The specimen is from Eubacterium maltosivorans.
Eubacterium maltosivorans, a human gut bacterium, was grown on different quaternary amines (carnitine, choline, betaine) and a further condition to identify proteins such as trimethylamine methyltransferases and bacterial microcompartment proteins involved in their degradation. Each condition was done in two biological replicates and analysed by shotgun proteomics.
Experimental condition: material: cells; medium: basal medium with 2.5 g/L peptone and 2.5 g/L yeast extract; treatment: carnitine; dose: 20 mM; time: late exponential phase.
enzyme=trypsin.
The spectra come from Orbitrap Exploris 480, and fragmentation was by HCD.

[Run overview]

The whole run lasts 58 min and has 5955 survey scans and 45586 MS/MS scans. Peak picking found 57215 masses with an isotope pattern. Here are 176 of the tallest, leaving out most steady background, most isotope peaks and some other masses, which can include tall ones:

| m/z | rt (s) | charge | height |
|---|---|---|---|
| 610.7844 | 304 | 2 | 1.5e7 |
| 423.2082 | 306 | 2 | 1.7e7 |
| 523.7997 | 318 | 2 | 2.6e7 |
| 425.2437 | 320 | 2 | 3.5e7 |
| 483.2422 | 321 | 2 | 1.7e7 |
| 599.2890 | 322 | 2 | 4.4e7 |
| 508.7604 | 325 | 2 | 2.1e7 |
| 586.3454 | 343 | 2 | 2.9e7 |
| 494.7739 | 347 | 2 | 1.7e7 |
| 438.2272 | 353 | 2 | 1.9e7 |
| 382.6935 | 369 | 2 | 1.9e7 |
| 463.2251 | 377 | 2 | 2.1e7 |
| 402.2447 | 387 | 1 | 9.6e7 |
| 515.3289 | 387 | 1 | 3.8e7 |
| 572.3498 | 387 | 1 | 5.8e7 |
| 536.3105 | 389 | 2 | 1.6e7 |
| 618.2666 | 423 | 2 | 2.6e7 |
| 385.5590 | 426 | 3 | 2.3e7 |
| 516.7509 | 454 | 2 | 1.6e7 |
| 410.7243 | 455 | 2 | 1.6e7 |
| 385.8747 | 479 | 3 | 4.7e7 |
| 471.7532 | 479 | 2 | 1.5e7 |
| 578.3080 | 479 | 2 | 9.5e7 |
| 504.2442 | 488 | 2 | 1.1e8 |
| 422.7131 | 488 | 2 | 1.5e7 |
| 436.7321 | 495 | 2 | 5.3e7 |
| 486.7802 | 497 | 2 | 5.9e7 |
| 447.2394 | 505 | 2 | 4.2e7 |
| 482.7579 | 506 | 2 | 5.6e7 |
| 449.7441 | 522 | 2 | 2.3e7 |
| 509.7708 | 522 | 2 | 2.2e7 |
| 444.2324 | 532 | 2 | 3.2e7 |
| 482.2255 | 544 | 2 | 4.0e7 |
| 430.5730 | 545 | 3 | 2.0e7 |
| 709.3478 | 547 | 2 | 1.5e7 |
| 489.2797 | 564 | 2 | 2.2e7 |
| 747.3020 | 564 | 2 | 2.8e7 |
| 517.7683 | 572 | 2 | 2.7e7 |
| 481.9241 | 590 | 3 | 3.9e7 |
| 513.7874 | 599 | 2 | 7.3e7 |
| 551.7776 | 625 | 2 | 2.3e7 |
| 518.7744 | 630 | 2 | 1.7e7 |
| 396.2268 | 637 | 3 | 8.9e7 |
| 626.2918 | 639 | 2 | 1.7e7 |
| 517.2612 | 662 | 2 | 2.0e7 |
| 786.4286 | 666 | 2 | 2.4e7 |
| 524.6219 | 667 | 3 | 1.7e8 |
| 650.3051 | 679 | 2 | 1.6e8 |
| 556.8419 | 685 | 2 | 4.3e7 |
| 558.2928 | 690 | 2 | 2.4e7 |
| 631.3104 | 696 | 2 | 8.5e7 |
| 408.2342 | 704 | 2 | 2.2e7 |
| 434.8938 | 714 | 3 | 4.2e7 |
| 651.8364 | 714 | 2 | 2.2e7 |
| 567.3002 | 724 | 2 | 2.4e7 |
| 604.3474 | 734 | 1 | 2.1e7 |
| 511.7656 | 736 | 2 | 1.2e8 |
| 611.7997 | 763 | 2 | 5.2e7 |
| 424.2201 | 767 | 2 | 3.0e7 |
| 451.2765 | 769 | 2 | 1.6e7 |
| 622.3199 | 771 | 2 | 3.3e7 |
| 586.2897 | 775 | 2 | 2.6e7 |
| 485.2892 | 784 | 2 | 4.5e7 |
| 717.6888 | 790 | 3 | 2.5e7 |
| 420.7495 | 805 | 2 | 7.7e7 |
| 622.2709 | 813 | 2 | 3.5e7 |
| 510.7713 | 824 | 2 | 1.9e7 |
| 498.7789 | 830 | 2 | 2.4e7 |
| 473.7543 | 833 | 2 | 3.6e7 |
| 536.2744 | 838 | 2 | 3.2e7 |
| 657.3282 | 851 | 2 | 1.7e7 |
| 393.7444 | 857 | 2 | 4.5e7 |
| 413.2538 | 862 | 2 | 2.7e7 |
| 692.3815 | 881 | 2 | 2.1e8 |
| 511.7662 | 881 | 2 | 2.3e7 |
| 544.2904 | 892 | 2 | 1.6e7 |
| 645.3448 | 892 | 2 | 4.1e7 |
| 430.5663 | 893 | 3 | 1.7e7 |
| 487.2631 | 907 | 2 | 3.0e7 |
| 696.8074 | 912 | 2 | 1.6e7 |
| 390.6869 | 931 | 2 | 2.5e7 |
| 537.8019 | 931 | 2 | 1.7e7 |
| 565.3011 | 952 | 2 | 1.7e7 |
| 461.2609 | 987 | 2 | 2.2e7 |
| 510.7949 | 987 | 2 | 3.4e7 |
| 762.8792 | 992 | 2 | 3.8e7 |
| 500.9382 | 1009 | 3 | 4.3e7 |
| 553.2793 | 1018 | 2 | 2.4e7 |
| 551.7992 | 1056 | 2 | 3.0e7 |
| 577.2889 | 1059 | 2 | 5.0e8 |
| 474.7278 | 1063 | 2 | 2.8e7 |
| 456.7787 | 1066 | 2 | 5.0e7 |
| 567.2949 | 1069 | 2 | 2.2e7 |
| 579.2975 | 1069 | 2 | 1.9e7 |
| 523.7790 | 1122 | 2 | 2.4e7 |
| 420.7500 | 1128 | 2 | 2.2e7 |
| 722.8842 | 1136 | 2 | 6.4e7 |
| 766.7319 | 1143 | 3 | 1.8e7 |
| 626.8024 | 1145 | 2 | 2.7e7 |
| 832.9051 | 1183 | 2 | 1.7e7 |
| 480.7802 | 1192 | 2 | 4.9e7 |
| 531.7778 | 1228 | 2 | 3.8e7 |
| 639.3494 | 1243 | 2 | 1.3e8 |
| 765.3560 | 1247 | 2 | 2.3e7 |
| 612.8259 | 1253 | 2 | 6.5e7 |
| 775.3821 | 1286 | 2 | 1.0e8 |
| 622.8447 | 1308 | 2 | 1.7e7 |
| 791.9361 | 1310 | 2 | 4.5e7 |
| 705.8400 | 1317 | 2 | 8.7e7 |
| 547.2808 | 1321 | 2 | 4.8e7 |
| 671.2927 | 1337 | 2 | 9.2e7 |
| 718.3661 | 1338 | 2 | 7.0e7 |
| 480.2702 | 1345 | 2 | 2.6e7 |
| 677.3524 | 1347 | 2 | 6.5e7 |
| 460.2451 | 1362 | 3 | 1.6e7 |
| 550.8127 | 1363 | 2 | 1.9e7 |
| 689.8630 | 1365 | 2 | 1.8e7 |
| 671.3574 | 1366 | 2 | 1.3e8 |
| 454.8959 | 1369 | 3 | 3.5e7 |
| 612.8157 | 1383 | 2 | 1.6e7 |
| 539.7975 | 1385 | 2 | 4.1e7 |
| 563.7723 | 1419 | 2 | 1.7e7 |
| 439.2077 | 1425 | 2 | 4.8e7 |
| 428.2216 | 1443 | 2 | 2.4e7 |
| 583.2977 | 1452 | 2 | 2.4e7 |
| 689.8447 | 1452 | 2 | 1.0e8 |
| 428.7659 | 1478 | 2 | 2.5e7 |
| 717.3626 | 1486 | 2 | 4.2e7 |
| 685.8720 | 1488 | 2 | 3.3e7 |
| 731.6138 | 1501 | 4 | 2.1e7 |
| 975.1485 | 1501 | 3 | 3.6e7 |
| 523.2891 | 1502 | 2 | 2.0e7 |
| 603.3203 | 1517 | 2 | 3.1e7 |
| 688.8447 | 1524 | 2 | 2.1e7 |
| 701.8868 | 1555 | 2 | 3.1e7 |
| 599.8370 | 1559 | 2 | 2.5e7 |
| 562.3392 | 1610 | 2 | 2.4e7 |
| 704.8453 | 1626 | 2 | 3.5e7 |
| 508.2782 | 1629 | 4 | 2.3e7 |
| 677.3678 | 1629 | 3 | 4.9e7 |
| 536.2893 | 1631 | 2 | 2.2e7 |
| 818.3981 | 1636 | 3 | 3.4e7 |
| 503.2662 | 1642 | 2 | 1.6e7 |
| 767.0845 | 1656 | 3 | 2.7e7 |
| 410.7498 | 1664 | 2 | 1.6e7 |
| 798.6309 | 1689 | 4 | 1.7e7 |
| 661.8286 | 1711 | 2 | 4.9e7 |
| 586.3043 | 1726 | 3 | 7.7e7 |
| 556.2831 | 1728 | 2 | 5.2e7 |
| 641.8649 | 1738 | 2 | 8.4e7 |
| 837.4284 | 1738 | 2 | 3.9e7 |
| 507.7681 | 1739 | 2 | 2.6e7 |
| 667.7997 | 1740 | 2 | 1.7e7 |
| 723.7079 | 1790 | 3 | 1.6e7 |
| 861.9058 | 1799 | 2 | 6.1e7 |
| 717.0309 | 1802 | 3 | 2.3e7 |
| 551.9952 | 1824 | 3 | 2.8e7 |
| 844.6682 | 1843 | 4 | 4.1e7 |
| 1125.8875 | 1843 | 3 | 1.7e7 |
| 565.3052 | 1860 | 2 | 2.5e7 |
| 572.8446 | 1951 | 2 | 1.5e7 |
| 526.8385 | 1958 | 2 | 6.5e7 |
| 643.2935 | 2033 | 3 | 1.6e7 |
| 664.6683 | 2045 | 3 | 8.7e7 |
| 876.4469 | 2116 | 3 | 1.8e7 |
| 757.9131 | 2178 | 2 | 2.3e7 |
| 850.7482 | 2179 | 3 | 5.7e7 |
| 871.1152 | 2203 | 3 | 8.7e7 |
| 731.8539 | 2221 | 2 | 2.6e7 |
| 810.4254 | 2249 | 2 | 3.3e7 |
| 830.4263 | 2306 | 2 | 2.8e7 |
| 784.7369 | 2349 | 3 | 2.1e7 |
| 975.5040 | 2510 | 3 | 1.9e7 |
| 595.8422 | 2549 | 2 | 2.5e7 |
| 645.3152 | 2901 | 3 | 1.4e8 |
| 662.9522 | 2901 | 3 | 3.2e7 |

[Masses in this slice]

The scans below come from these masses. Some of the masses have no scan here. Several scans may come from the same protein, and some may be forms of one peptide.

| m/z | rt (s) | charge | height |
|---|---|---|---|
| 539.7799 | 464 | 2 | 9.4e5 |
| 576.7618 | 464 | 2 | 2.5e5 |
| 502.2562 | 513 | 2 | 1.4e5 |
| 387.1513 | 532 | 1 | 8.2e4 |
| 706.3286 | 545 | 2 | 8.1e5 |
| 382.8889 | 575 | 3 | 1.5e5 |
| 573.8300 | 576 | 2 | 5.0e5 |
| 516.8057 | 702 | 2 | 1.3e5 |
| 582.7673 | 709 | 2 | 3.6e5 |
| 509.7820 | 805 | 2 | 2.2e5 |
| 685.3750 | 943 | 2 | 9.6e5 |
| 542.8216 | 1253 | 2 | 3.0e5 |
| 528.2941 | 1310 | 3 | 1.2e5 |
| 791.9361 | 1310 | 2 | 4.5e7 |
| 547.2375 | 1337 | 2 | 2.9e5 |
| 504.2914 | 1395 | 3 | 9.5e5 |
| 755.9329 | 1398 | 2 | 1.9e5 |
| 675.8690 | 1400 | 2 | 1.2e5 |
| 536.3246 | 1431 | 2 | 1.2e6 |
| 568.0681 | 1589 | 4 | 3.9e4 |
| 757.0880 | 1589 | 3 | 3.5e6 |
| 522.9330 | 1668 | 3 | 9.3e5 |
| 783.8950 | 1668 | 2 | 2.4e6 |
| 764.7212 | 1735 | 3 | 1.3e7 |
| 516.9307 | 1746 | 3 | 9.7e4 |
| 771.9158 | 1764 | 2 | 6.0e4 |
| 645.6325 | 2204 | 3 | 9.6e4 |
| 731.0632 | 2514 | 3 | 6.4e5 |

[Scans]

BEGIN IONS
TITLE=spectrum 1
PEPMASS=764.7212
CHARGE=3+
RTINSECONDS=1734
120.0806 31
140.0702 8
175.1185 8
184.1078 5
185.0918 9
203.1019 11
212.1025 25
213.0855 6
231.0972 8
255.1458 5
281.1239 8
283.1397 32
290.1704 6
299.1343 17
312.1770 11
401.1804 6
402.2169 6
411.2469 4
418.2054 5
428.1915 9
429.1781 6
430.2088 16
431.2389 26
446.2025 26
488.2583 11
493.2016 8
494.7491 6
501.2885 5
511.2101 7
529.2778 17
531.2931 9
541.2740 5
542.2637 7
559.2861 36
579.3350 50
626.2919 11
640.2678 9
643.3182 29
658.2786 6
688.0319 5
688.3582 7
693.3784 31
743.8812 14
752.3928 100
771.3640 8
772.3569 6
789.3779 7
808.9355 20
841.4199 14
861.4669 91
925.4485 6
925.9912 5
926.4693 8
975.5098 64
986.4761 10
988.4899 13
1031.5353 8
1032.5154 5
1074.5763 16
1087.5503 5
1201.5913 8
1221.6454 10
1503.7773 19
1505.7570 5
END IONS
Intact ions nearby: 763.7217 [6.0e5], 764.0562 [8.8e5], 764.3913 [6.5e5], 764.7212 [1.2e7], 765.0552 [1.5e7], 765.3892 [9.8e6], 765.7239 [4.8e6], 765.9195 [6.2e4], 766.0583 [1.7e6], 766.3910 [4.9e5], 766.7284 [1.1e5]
Rank 1: ETPNSFIPGQFVNPANPAVHR - 0.99
Annotated peaks: 120.08 is Imm-F; 175.12 is y1; 184.11 is PN-CO internal; 203.10 is a2; 212.10 is PN internal; 213.09 is b2-H2O; 231.10 is b2; 281.12 is PNS-H2O internal; 283.14 is PGQ internal; 290.17 is y5²⁺; 299.13 is PNS internal; 312.18 is y2; 411.25 is y3; 430.21 is PGQF internal; 431.24 is y8²⁺; 446.20 is PNSF internal; 488.26 is y9²⁺; 511.21 is b5-H2O; 529.28 is y10-NH3²⁺; 559.29 is PNSFI internal; 579.34 is y5; 643.32 is PGQFVN internal; 658.28 is b6-H2O; 693.38 is y6; 743.88 is y14-NH3²⁺; 752.39 is y14²⁺; 771.36 is b7-H2O; 772.36 is b7-NH3; 789.38 is b7; 808.94 is y15²⁺; 861.47 is y8; 925.99 is y17²⁺; 975.51 is y9; 1031.54 is y19²⁺; 1074.58 is y10; 1221.65 is y11; 1503.78 is y14

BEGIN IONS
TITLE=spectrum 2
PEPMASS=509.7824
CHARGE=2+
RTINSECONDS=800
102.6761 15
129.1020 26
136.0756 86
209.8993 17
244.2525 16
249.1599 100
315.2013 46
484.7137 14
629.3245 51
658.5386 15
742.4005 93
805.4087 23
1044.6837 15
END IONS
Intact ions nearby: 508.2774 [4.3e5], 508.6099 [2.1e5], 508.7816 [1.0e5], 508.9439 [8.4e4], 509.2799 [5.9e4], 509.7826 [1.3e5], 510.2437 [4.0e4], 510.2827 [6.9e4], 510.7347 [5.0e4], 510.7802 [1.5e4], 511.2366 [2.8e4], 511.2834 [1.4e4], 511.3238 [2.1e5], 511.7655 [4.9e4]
Rank 1: YIIGQEPAK - 0.90
Annotated peaks: 129.10 is y1-H2O; 136.08 is Imm-Y; 249.16 is a2; 315.20 is y3; 629.32 is y6; 742.40 is y7

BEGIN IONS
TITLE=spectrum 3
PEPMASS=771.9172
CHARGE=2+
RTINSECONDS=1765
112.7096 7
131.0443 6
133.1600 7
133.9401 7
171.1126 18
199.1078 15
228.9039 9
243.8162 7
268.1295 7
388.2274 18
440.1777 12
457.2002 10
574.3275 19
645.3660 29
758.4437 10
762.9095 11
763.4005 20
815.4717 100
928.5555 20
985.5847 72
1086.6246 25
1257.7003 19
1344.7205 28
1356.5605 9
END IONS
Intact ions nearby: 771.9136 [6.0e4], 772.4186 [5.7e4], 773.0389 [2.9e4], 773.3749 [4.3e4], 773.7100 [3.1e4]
Rank 1: PTSGNTGIGLASVAAAR - 0.99
Annotated peaks: 171.11 is a2; 199.11 is b2; 268.13 is b3-H2O; 388.23 is y4; 440.18 is b5-NH3; 457.20 is b5; 574.33 is y6; 645.37 is y7; 758.44 is y8; 762.91 is parent-H2O²⁺; 763.40 is parent-NH3²⁺; 815.47 is y9; 928.56 is y10; 985.58 is y11; 1086.62 is y12; 1257.70 is y14; 1344.72 is y15

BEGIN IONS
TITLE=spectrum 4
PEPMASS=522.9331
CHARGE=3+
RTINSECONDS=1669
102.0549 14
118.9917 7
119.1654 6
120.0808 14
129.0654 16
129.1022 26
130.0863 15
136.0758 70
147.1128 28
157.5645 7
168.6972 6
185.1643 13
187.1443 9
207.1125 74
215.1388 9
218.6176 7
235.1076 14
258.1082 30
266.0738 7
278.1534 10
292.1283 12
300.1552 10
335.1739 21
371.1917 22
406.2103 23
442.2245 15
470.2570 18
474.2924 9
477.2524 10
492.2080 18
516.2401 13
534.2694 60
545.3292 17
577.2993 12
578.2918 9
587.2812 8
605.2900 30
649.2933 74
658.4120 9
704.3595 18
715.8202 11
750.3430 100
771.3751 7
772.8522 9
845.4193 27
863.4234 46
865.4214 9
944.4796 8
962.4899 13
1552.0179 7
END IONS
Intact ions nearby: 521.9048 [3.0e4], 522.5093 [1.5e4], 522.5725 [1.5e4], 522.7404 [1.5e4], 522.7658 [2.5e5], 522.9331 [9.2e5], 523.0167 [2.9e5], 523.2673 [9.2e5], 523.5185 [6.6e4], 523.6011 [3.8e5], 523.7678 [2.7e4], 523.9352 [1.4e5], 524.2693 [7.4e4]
Rank 1: AYGAELVLTDGAAGMK - 0.99
Annotated peaks: 102.05 is Imm-E; 129.07 is GA internal; 129.10 is y1-H2O; 130.09 is y1-NH3; 136.08 is Imm-Y; 147.11 is y1; 187.14 is LT-CO internal; 207.11 is a2; 215.14 is LT internal; 235.11 is b2; 258.11 is GAE internal; 278.15 is y2; 292.13 is b3; 335.17 is y3; 371.19 is GAEL internal; 406.21 is y4; 477.25 is y5; 492.21 is b5; 534.27 is y6; 577.30 is a6; 587.28 is b6-H2O; 605.29 is b6; 649.29 is y7; 704.36 is b7; 750.34 is y8; 845.42 is y9-H2O; 863.42 is y9; 944.48 is y10-H2O; 962.49 is y10

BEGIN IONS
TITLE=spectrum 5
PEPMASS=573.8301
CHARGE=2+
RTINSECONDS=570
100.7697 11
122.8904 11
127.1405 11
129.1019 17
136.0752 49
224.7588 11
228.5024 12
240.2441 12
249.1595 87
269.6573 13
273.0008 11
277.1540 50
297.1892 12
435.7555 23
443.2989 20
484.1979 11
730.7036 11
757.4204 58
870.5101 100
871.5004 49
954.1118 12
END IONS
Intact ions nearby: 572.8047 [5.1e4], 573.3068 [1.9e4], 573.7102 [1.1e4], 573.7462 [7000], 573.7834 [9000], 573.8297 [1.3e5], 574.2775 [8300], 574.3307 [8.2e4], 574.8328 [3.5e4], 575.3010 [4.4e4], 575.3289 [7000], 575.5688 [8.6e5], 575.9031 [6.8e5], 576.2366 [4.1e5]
Compared with scan 2, this peptide measures about 128.10 Da heavier. Shifted by that mass: that scan's y3 to 443.30 (y4 here), y6 to 757.42 (y7 here), y7 to 870.51 (y8 here).
Rank 1: YIIGQEPAKK - 0.90
Annotated peaks: 129.10 is y1-H2O; 136.08 is Imm-Y; 249.16 is a2; 277.15 is b2; 435.76 is y8²⁺; 443.30 is y4; 757.42 is y7; 870.51 is y8

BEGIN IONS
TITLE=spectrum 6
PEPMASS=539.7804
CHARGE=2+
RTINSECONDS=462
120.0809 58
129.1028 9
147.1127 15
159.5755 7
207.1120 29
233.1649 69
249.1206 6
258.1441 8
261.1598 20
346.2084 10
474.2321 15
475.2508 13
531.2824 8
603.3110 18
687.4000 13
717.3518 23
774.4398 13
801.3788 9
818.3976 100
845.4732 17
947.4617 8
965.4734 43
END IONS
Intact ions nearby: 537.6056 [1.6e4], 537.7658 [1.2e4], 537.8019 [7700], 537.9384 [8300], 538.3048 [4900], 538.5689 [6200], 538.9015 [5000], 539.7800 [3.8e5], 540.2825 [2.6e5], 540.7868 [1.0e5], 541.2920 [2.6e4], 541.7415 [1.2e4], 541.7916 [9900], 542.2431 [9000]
Rank 1: IFTNQEAQK - 0.99
Annotated peaks: 120.08 is Imm-F; 129.10 is y1-H2O; 147.11 is y1; 233.16 is a2; 258.14 is y2-NH3; 261.16 is b2; 346.21 is y3; 474.23 is y8-H2O²⁺; 475.25 is y4; 603.31 is y5; 717.35 is y6; 801.38 is y7-NH3; 818.40 is y7; 947.46 is y8-H2O; 965.47 is y8

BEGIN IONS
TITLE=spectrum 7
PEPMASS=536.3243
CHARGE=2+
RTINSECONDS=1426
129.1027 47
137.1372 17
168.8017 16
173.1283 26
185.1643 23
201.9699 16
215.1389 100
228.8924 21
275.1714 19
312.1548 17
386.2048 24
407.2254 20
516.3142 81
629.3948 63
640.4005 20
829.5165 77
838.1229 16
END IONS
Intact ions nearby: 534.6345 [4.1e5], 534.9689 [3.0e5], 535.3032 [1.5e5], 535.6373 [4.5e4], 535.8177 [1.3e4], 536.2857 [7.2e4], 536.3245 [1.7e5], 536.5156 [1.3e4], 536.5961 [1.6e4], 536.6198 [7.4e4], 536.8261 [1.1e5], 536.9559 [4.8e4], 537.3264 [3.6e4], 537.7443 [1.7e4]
Rank 1: ELSLIIQQK - 0.99
Annotated peaks: 129.10 is y1-H2O; 215.14 is a2; 275.17 is y2; 312.15 is b3-H2O; 386.20 is y3-NH3; 516.31 is y4; 629.39 is y5; 829.52 is y7

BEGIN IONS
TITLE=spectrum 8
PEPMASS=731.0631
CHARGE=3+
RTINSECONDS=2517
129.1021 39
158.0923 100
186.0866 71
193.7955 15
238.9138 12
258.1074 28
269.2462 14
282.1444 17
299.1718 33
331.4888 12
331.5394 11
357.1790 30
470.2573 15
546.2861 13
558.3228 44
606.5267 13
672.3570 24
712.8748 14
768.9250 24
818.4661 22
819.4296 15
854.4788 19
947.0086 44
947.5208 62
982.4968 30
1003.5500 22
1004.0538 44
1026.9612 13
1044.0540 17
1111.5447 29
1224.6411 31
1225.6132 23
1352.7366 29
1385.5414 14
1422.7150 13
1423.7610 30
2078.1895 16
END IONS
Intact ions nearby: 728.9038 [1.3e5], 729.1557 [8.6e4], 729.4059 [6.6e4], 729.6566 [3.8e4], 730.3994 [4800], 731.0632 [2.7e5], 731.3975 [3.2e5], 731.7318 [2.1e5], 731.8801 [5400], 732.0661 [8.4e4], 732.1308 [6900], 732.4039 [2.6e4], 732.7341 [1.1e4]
Rank 1: NALDAAVLAKLEYFNPAGSVK - 0.99
Annotated peaks: 129.10 is y1-H2O; 158.09 is a2; 186.09 is b2; 258.11 is DAA internal; 282.14 is b3-NH3; 299.17 is b3; 357.18 is DAAV internal; 558.32 is y6; 672.36 is y7; 768.93 is y14²⁺; 818.47 is y15²⁺; 819.43 is y8; 947.01 is y18²⁺; 982.50 is y9; 1003.55 is y19²⁺; 1004.05 is y19²⁺+i; 1111.54 is y10; 1224.64 is y11; 1352.74 is y12; 1423.76 is y13

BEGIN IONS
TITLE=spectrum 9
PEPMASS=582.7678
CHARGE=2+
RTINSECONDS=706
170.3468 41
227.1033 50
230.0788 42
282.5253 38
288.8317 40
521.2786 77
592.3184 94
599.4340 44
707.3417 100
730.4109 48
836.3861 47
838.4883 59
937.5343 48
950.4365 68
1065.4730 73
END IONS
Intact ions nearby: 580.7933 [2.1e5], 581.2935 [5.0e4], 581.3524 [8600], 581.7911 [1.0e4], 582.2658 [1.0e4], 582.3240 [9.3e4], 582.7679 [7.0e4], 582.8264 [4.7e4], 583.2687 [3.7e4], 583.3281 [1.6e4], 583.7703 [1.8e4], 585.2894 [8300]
Rank 1: VDNEDAFAAGR - 0.99
Annotated peaks: 521.28 is y5; 592.32 is y6; 707.34 is y7; 836.39 is y8; 950.44 is y9; 1065.47 is y10

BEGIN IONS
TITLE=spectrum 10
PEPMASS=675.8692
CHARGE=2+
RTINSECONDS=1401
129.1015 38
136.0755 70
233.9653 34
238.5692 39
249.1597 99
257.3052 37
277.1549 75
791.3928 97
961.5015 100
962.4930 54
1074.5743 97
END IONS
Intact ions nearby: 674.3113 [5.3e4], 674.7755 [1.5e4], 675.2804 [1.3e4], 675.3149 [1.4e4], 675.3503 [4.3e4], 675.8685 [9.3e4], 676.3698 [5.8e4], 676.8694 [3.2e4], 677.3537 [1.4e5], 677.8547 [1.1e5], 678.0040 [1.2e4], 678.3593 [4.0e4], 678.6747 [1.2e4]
Rank 1: YIIGIDAGTSNVK - 0.90
Annotated peaks: 129.10 is y1-H2O; 136.08 is Imm-Y; 249.16 is a2; 277.15 is b2; 791.39 is y8; 961.50 is y10; 1074.57 is y11

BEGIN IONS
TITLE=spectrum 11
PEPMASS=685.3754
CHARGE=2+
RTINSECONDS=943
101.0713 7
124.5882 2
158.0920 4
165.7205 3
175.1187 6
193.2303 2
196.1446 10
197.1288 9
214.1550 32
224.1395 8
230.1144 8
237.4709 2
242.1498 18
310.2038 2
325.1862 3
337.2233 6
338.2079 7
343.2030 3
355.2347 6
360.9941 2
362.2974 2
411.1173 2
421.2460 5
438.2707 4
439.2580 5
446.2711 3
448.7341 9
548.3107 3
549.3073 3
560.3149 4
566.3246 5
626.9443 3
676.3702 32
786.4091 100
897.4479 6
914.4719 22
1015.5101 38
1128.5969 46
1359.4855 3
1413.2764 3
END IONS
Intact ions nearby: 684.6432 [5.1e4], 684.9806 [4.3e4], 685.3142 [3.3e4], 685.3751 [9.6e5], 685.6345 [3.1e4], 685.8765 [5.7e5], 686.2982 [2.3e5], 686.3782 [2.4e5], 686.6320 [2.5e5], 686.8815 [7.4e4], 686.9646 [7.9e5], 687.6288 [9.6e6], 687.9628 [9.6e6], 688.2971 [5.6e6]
Rank 1: QILTQPENSAIR - 0.99
Annotated peaks: 101.07 is a1; 158.09 is y1-NH3; 175.12 is y1; 214.16 is a2; 224.14 is b2-H2O; 230.11 is TQ internal; 242.15 is b2; 337.22 is b3-H2O; 338.21 is b3-NH3; 355.23 is b3; 438.27 is b4-H2O; 439.26 is b4-NH3; 446.27 is y4; 448.73 is y8-H2O²⁺; 560.31 is y5; 566.32 is b5-H2O; 676.37 is parent-H2O²⁺; 786.41 is y7; 897.45 is y8-NH3; 914.47 is y8; 1015.51 is y9; 1128.60 is y10

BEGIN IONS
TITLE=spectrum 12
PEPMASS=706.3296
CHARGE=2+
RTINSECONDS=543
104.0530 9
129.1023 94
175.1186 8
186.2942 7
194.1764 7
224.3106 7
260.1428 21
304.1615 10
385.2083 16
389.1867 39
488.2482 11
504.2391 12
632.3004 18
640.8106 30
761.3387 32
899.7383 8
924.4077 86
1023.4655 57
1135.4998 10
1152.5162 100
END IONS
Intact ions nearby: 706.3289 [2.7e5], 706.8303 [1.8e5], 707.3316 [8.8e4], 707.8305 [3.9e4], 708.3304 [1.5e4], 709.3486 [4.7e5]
Rank 1: MKEVYEQAEER - 0.99
Annotated peaks: 104.05 is Imm-M; 175.12 is y1; 260.14 is b2; 304.16 is y2; 389.19 is b3; 488.25 is b4; 504.24 is y4; 632.30 is y5; 640.81 is y10²⁺; 761.34 is y6; 924.41 is y7; 1023.47 is y8; 1135.50 is y9-NH3; 1152.52 is y9

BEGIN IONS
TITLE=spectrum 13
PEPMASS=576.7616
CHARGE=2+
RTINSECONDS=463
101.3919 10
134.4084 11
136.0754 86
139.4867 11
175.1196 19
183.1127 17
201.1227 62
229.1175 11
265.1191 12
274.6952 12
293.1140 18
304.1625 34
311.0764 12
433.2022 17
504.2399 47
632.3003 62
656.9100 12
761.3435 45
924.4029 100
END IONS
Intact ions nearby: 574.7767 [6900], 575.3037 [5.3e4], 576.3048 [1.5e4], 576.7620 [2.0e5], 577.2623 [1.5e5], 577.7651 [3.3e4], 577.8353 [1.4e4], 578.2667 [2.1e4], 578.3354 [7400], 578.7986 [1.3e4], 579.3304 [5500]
Compared with scan 12, the neutral mass is about 259.14 Da lighter. Shared peaks include scan 12's y1, y2, y4, y5, y6 and y7. Moved by the same mass: that scan's b4 to 229.12 (b2 here).
Rank 1: EVYEQAEER - 0.99
Annotated peaks: 136.08 is Imm-Y; 175.12 is y1; 201.12 is a2; 229.12 is b2; 265.12 is YE-CO internal; 293.11 is YE internal; 304.16 is y2; 433.20 is y3; 504.24 is y4; 632.30 is y5; 761.34 is y6; 924.40 is y7

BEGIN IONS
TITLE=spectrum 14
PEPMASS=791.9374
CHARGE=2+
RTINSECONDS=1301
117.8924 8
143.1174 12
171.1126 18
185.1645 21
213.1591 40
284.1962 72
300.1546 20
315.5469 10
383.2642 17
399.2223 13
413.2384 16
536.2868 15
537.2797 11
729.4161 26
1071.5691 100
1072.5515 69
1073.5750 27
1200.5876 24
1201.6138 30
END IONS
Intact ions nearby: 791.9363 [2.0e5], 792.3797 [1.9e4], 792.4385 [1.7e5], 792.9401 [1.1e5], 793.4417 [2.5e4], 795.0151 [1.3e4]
Rank 1: VIAVEPTGSPVLSEGK - 0.90
Annotated peaks: 143.12 is AV-CO internal; 171.11 is AV internal; 185.16 is a2; 213.16 is b2; 284.20 is b3; 300.15 is AVE internal; 383.26 is b4; 413.24 is IAVE internal; 536.29 is y11²⁺; 729.42 is y7; 1071.57 is y11

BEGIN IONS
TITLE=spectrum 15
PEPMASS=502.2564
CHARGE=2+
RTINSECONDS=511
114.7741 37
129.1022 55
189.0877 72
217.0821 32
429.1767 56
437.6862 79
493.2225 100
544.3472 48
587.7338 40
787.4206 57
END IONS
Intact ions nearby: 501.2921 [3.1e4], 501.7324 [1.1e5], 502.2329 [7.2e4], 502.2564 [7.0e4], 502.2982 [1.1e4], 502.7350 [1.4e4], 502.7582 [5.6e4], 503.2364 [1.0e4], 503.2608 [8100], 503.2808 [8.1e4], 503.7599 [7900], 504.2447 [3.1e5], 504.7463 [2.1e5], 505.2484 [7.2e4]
Rank 1: DTNEGVQIK - 0.90
Annotated peaks: 129.10 is y1-H2O; 189.09 is a2; 217.08 is b2; 544.35 is y5; 787.42 is y7

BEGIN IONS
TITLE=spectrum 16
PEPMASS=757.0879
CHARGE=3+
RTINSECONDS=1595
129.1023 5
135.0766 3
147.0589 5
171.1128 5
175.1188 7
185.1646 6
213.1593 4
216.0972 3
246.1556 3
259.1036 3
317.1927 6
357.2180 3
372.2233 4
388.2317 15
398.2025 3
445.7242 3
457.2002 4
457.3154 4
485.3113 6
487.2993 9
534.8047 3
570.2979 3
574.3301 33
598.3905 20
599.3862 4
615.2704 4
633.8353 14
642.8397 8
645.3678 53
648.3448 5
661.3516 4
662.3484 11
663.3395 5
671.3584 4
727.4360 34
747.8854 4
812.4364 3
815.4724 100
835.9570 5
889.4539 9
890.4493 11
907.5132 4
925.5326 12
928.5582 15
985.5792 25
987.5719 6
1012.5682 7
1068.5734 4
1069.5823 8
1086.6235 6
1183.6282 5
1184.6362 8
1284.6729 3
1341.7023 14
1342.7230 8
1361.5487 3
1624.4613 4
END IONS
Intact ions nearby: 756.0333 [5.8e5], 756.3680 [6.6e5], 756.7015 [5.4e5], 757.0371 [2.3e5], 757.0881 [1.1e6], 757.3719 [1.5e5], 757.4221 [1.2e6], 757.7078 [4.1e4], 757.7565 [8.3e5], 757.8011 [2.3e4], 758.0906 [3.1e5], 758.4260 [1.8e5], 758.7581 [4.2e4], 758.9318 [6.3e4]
Compared with scan 3, the neutral mass is about 726.42 Da heavier. Shared peaks include that scan's y4, y6, y7, y9, y10, y11 and y12. Shifted by that mass: scan 3's b2 to 925.53 (b9 here), b5 to 1183.63 (b12 here).
Rank 1: KGSVIIEPTSGNTGIGLASVAAAR - 0.99
Annotated peaks: 171.11 is GI internal; 175.12 is y1; 185.16 is VI-CO internal; 213.16 is VI internal; 216.10 is NT internal; 246.16 is y2; 259.10 is SGN internal; 317.19 is y3; 372.22 is b4; 388.23 is y4; 457.20 is PTSGN internal; 457.32 is a5; 485.31 is b5; 487.30 is y5; 534.80 is y12-H2O²⁺; 574.33 is y6; 598.39 is b6; 633.84 is b13-H2O²⁺; 642.84 is b13²⁺; 645.37 is y7; 662.35 is b14-H2O²⁺; 671.36 is b14²⁺; 727.44 is b7; 747.89 is b16-NH3²⁺; 815.47 is y9; 907.51 is b9-H2O; 925.53 is b9; 928.56 is y10; 985.58 is y11; 1012.57 is b10; 1069.58 is b11; 1086.62 is y12; 1183.63 is b12; 1284.67 is b13; 1341.70 is b14

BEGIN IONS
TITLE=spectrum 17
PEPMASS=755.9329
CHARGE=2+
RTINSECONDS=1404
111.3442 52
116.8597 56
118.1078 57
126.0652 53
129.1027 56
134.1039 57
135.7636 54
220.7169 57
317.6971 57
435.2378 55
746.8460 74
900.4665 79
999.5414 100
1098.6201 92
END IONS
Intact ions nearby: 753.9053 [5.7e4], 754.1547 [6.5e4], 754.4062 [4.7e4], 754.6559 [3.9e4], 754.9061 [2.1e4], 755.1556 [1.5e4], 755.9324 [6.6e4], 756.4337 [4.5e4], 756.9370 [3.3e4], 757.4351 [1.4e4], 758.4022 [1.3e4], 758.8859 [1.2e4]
Rank 1: GKNIVVLLPDTGER - 0.60
Annotated peaks: 900.47 is y8; 999.54 is y9; 1098.62 is y10

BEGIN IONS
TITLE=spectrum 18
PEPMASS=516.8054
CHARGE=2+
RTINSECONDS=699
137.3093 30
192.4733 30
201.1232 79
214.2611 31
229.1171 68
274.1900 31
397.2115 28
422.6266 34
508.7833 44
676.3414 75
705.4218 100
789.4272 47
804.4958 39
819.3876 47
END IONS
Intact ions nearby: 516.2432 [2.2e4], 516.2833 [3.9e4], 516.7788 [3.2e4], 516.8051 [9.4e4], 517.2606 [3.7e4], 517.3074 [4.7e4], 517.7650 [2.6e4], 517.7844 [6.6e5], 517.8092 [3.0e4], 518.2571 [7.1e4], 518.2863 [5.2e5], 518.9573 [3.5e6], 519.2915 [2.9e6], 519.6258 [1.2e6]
Rank 1: DLVTTSIRK - 0.70
Annotated peaks: 201.12 is a2; 229.12 is b2; 705.42 is y6; 804.50 is y7

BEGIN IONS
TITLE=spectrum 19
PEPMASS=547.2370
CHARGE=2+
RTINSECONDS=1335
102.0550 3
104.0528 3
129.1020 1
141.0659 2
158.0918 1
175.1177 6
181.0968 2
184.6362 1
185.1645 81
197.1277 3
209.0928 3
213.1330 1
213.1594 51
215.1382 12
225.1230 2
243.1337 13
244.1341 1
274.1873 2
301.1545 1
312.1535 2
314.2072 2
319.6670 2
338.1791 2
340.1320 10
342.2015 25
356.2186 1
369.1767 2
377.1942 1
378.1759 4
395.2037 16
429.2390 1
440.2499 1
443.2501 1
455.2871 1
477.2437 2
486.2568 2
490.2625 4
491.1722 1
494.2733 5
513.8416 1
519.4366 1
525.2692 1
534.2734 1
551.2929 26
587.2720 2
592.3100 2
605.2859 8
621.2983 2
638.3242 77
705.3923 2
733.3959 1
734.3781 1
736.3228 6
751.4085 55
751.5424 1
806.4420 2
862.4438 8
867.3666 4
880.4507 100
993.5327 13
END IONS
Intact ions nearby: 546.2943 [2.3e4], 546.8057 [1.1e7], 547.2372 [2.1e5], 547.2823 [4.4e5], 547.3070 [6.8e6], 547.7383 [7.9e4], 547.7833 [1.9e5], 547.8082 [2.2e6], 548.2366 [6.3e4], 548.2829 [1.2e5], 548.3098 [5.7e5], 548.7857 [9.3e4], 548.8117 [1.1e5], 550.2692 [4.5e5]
Rank 1: no peptide assigned
Seems to contain ions of: VLEISGVGYR/2 at m/z 546.81, with 175.12 is y1; 213.16 is b2; 342.20 is b3; 395.20 is y3; 455.29 is b4; 494.27 is y4; 551.29 is y5; 638.32 is y6; 751.41 is y7; 880.45 is y8; 993.53 is y9

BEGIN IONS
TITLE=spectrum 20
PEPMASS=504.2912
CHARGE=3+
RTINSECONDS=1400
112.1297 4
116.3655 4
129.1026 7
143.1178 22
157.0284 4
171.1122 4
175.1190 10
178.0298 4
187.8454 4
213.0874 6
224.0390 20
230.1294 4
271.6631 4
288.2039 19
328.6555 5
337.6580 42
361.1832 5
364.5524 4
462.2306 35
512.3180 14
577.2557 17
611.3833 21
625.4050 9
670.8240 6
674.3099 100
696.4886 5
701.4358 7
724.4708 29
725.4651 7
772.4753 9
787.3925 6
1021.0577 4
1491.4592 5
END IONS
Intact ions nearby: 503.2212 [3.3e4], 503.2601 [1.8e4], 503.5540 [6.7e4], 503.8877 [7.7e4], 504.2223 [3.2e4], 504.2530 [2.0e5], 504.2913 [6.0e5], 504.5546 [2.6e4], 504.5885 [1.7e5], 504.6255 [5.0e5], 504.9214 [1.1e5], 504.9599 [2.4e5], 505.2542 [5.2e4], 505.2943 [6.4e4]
Rank 1: GKNIVVLLPDTGER - 0.99
Annotated peaks: 175.12 is y1; 213.09 is PD internal; 328.66 is y6-H2O²⁺; 337.66 is y6²⁺; 361.18 is y3; 462.23 is y4; 512.32 is b5; 577.26 is y5; 611.38 is b6; 674.31 is y6; 724.47 is b7; 787.39 is y7

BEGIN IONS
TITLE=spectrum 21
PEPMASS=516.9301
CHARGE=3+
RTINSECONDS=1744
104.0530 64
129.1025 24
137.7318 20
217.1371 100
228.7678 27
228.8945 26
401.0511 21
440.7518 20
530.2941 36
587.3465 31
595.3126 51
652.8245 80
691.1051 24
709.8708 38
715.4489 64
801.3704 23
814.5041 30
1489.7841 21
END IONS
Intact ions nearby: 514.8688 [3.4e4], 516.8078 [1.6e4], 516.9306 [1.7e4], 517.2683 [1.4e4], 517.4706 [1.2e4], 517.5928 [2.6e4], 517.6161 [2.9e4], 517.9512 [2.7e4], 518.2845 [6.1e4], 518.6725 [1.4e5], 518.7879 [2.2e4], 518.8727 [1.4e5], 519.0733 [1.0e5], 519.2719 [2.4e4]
Rank 1: MIDMDEVKEIGLR - 0.90
Annotated peaks: 104.05 is Imm-M; 217.14 is a2; 587.35 is y5; 595.31 is y10²⁺; 652.82 is y11²⁺; 715.45 is y6; 814.50 is y7

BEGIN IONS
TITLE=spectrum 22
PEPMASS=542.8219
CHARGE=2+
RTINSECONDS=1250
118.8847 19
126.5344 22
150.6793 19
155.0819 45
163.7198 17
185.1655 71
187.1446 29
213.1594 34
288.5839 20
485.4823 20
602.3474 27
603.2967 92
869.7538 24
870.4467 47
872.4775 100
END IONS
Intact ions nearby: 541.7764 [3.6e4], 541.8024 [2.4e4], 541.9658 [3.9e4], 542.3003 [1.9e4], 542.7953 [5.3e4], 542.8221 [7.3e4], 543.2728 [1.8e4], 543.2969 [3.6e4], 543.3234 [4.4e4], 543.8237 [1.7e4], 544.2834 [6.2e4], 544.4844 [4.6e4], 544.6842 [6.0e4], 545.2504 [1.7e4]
Rank 1: IVGNVLDGVAK - 0.60
Annotated peaks: 185.17 is a2; 213.16 is b2; 602.35 is y6; 872.48 is y9

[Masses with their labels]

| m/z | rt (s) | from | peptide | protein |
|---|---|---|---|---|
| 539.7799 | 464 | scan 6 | IFTNQEAQK | ATP-dependent protease ATPase subunit HslU (A0A2A5TG64) |
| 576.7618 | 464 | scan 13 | EVYEQAEER | ATP-dependent protease ATPase subunit HslU (A0A2A5TG64) |
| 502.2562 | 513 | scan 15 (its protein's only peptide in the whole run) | DTNEGVQIK | Cobalamin biosynthesis protein CobQ (A0A4P9C4S4) (rests on one peptide) |
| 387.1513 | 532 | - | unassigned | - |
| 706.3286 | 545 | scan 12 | MKEVYEQAEER | ATP-dependent protease ATPase subunit HslU (A0A2A5TG64) |
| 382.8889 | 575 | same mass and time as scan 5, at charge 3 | YIIGQEPAKK | ATP-dependent protease ATPase subunit HslU (A0A2A5TG64) |
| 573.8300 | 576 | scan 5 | YIIGQEPAKK | ATP-dependent protease ATPase subunit HslU (A0A2A5TG64) |
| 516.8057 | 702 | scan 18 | DLVTTSIRK (uncertain) | ATP-dependent protease ATPase subunit HslU (A0A2A5TG64), if the peptide is right |
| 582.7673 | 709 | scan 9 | VDNEDAFAAGR | cysK |
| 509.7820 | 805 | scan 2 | YIIGQEPAK | ATP-dependent protease ATPase subunit HslU (A0A2A5TG64) |
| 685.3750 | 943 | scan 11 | QILTQPENSAIR | ATP-dependent protease ATPase subunit HslU (A0A2A5TG64) |
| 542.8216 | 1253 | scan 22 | IVGNVLDGVAK (uncertain) | Carbohydrate kinase (A0A4P9CAK0), if the peptide is right |
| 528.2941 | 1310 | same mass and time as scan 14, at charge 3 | VIAVEPTGSPVLSEGK | cysK |
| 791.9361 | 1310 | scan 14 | VIAVEPTGSPVLSEGK | cysK |
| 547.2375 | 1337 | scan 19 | unassigned | - |
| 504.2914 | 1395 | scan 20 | GKNIVVLLPDTGER | cysK |
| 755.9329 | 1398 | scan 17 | GKNIVVLLPDTGER (uncertain) | cysK, if the peptide is right |
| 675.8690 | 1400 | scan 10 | YIIGIDAGTSNVK | Carbohydrate kinase (A0A4P9CAK0) |
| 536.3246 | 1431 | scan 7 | ELSLIIQQK | rbfA |
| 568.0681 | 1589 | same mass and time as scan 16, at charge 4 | KGSVIIEPTSGNTGIGLASVAAAR | cysK |
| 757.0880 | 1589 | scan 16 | KGSVIIEPTSGNTGIGLASVAAAR | cysK |
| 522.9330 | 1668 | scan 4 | AYGAELVLTDGAAGMK | cysK |
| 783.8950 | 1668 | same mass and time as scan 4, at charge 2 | AYGAELVLTDGAAGMK | cysK |
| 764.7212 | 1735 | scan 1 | ETPNSFIPGQFVNPANPAVHR | cysK |
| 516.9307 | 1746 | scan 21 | MIDMDEVKEIGLR | ATP-dependent protease ATPase subunit HslU (A0A2A5TG64) |
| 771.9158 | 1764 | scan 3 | PTSGNTGIGLASVAAAR | cysK |
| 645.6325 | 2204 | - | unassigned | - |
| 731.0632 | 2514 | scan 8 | NALDAAVLAKLEYFNPAGSVK | cysK |

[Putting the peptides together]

- Scans 1, 3, 4, 8, 9, 14, 16 and 20: 8 peptides of Cysteine synthase (cysK, A0A4P9CC48). These scans cover residues 27-47, 66-89, 111-126, 138-158, 202-217, 246-256 and 288-301 of its 310 residues. Scan 17 may belong here too.
- Scans 2, 5, 6, 11, 12, 13 and 21: 7 peptides of ATP-dependent protease ATPase subunit HslU (CPZ25_004790, A0A2A5TG64). These scans cover residues 18-27, 118-128, 254-275 and 372-383 of its 473 residues. Scan 18 may belong here too.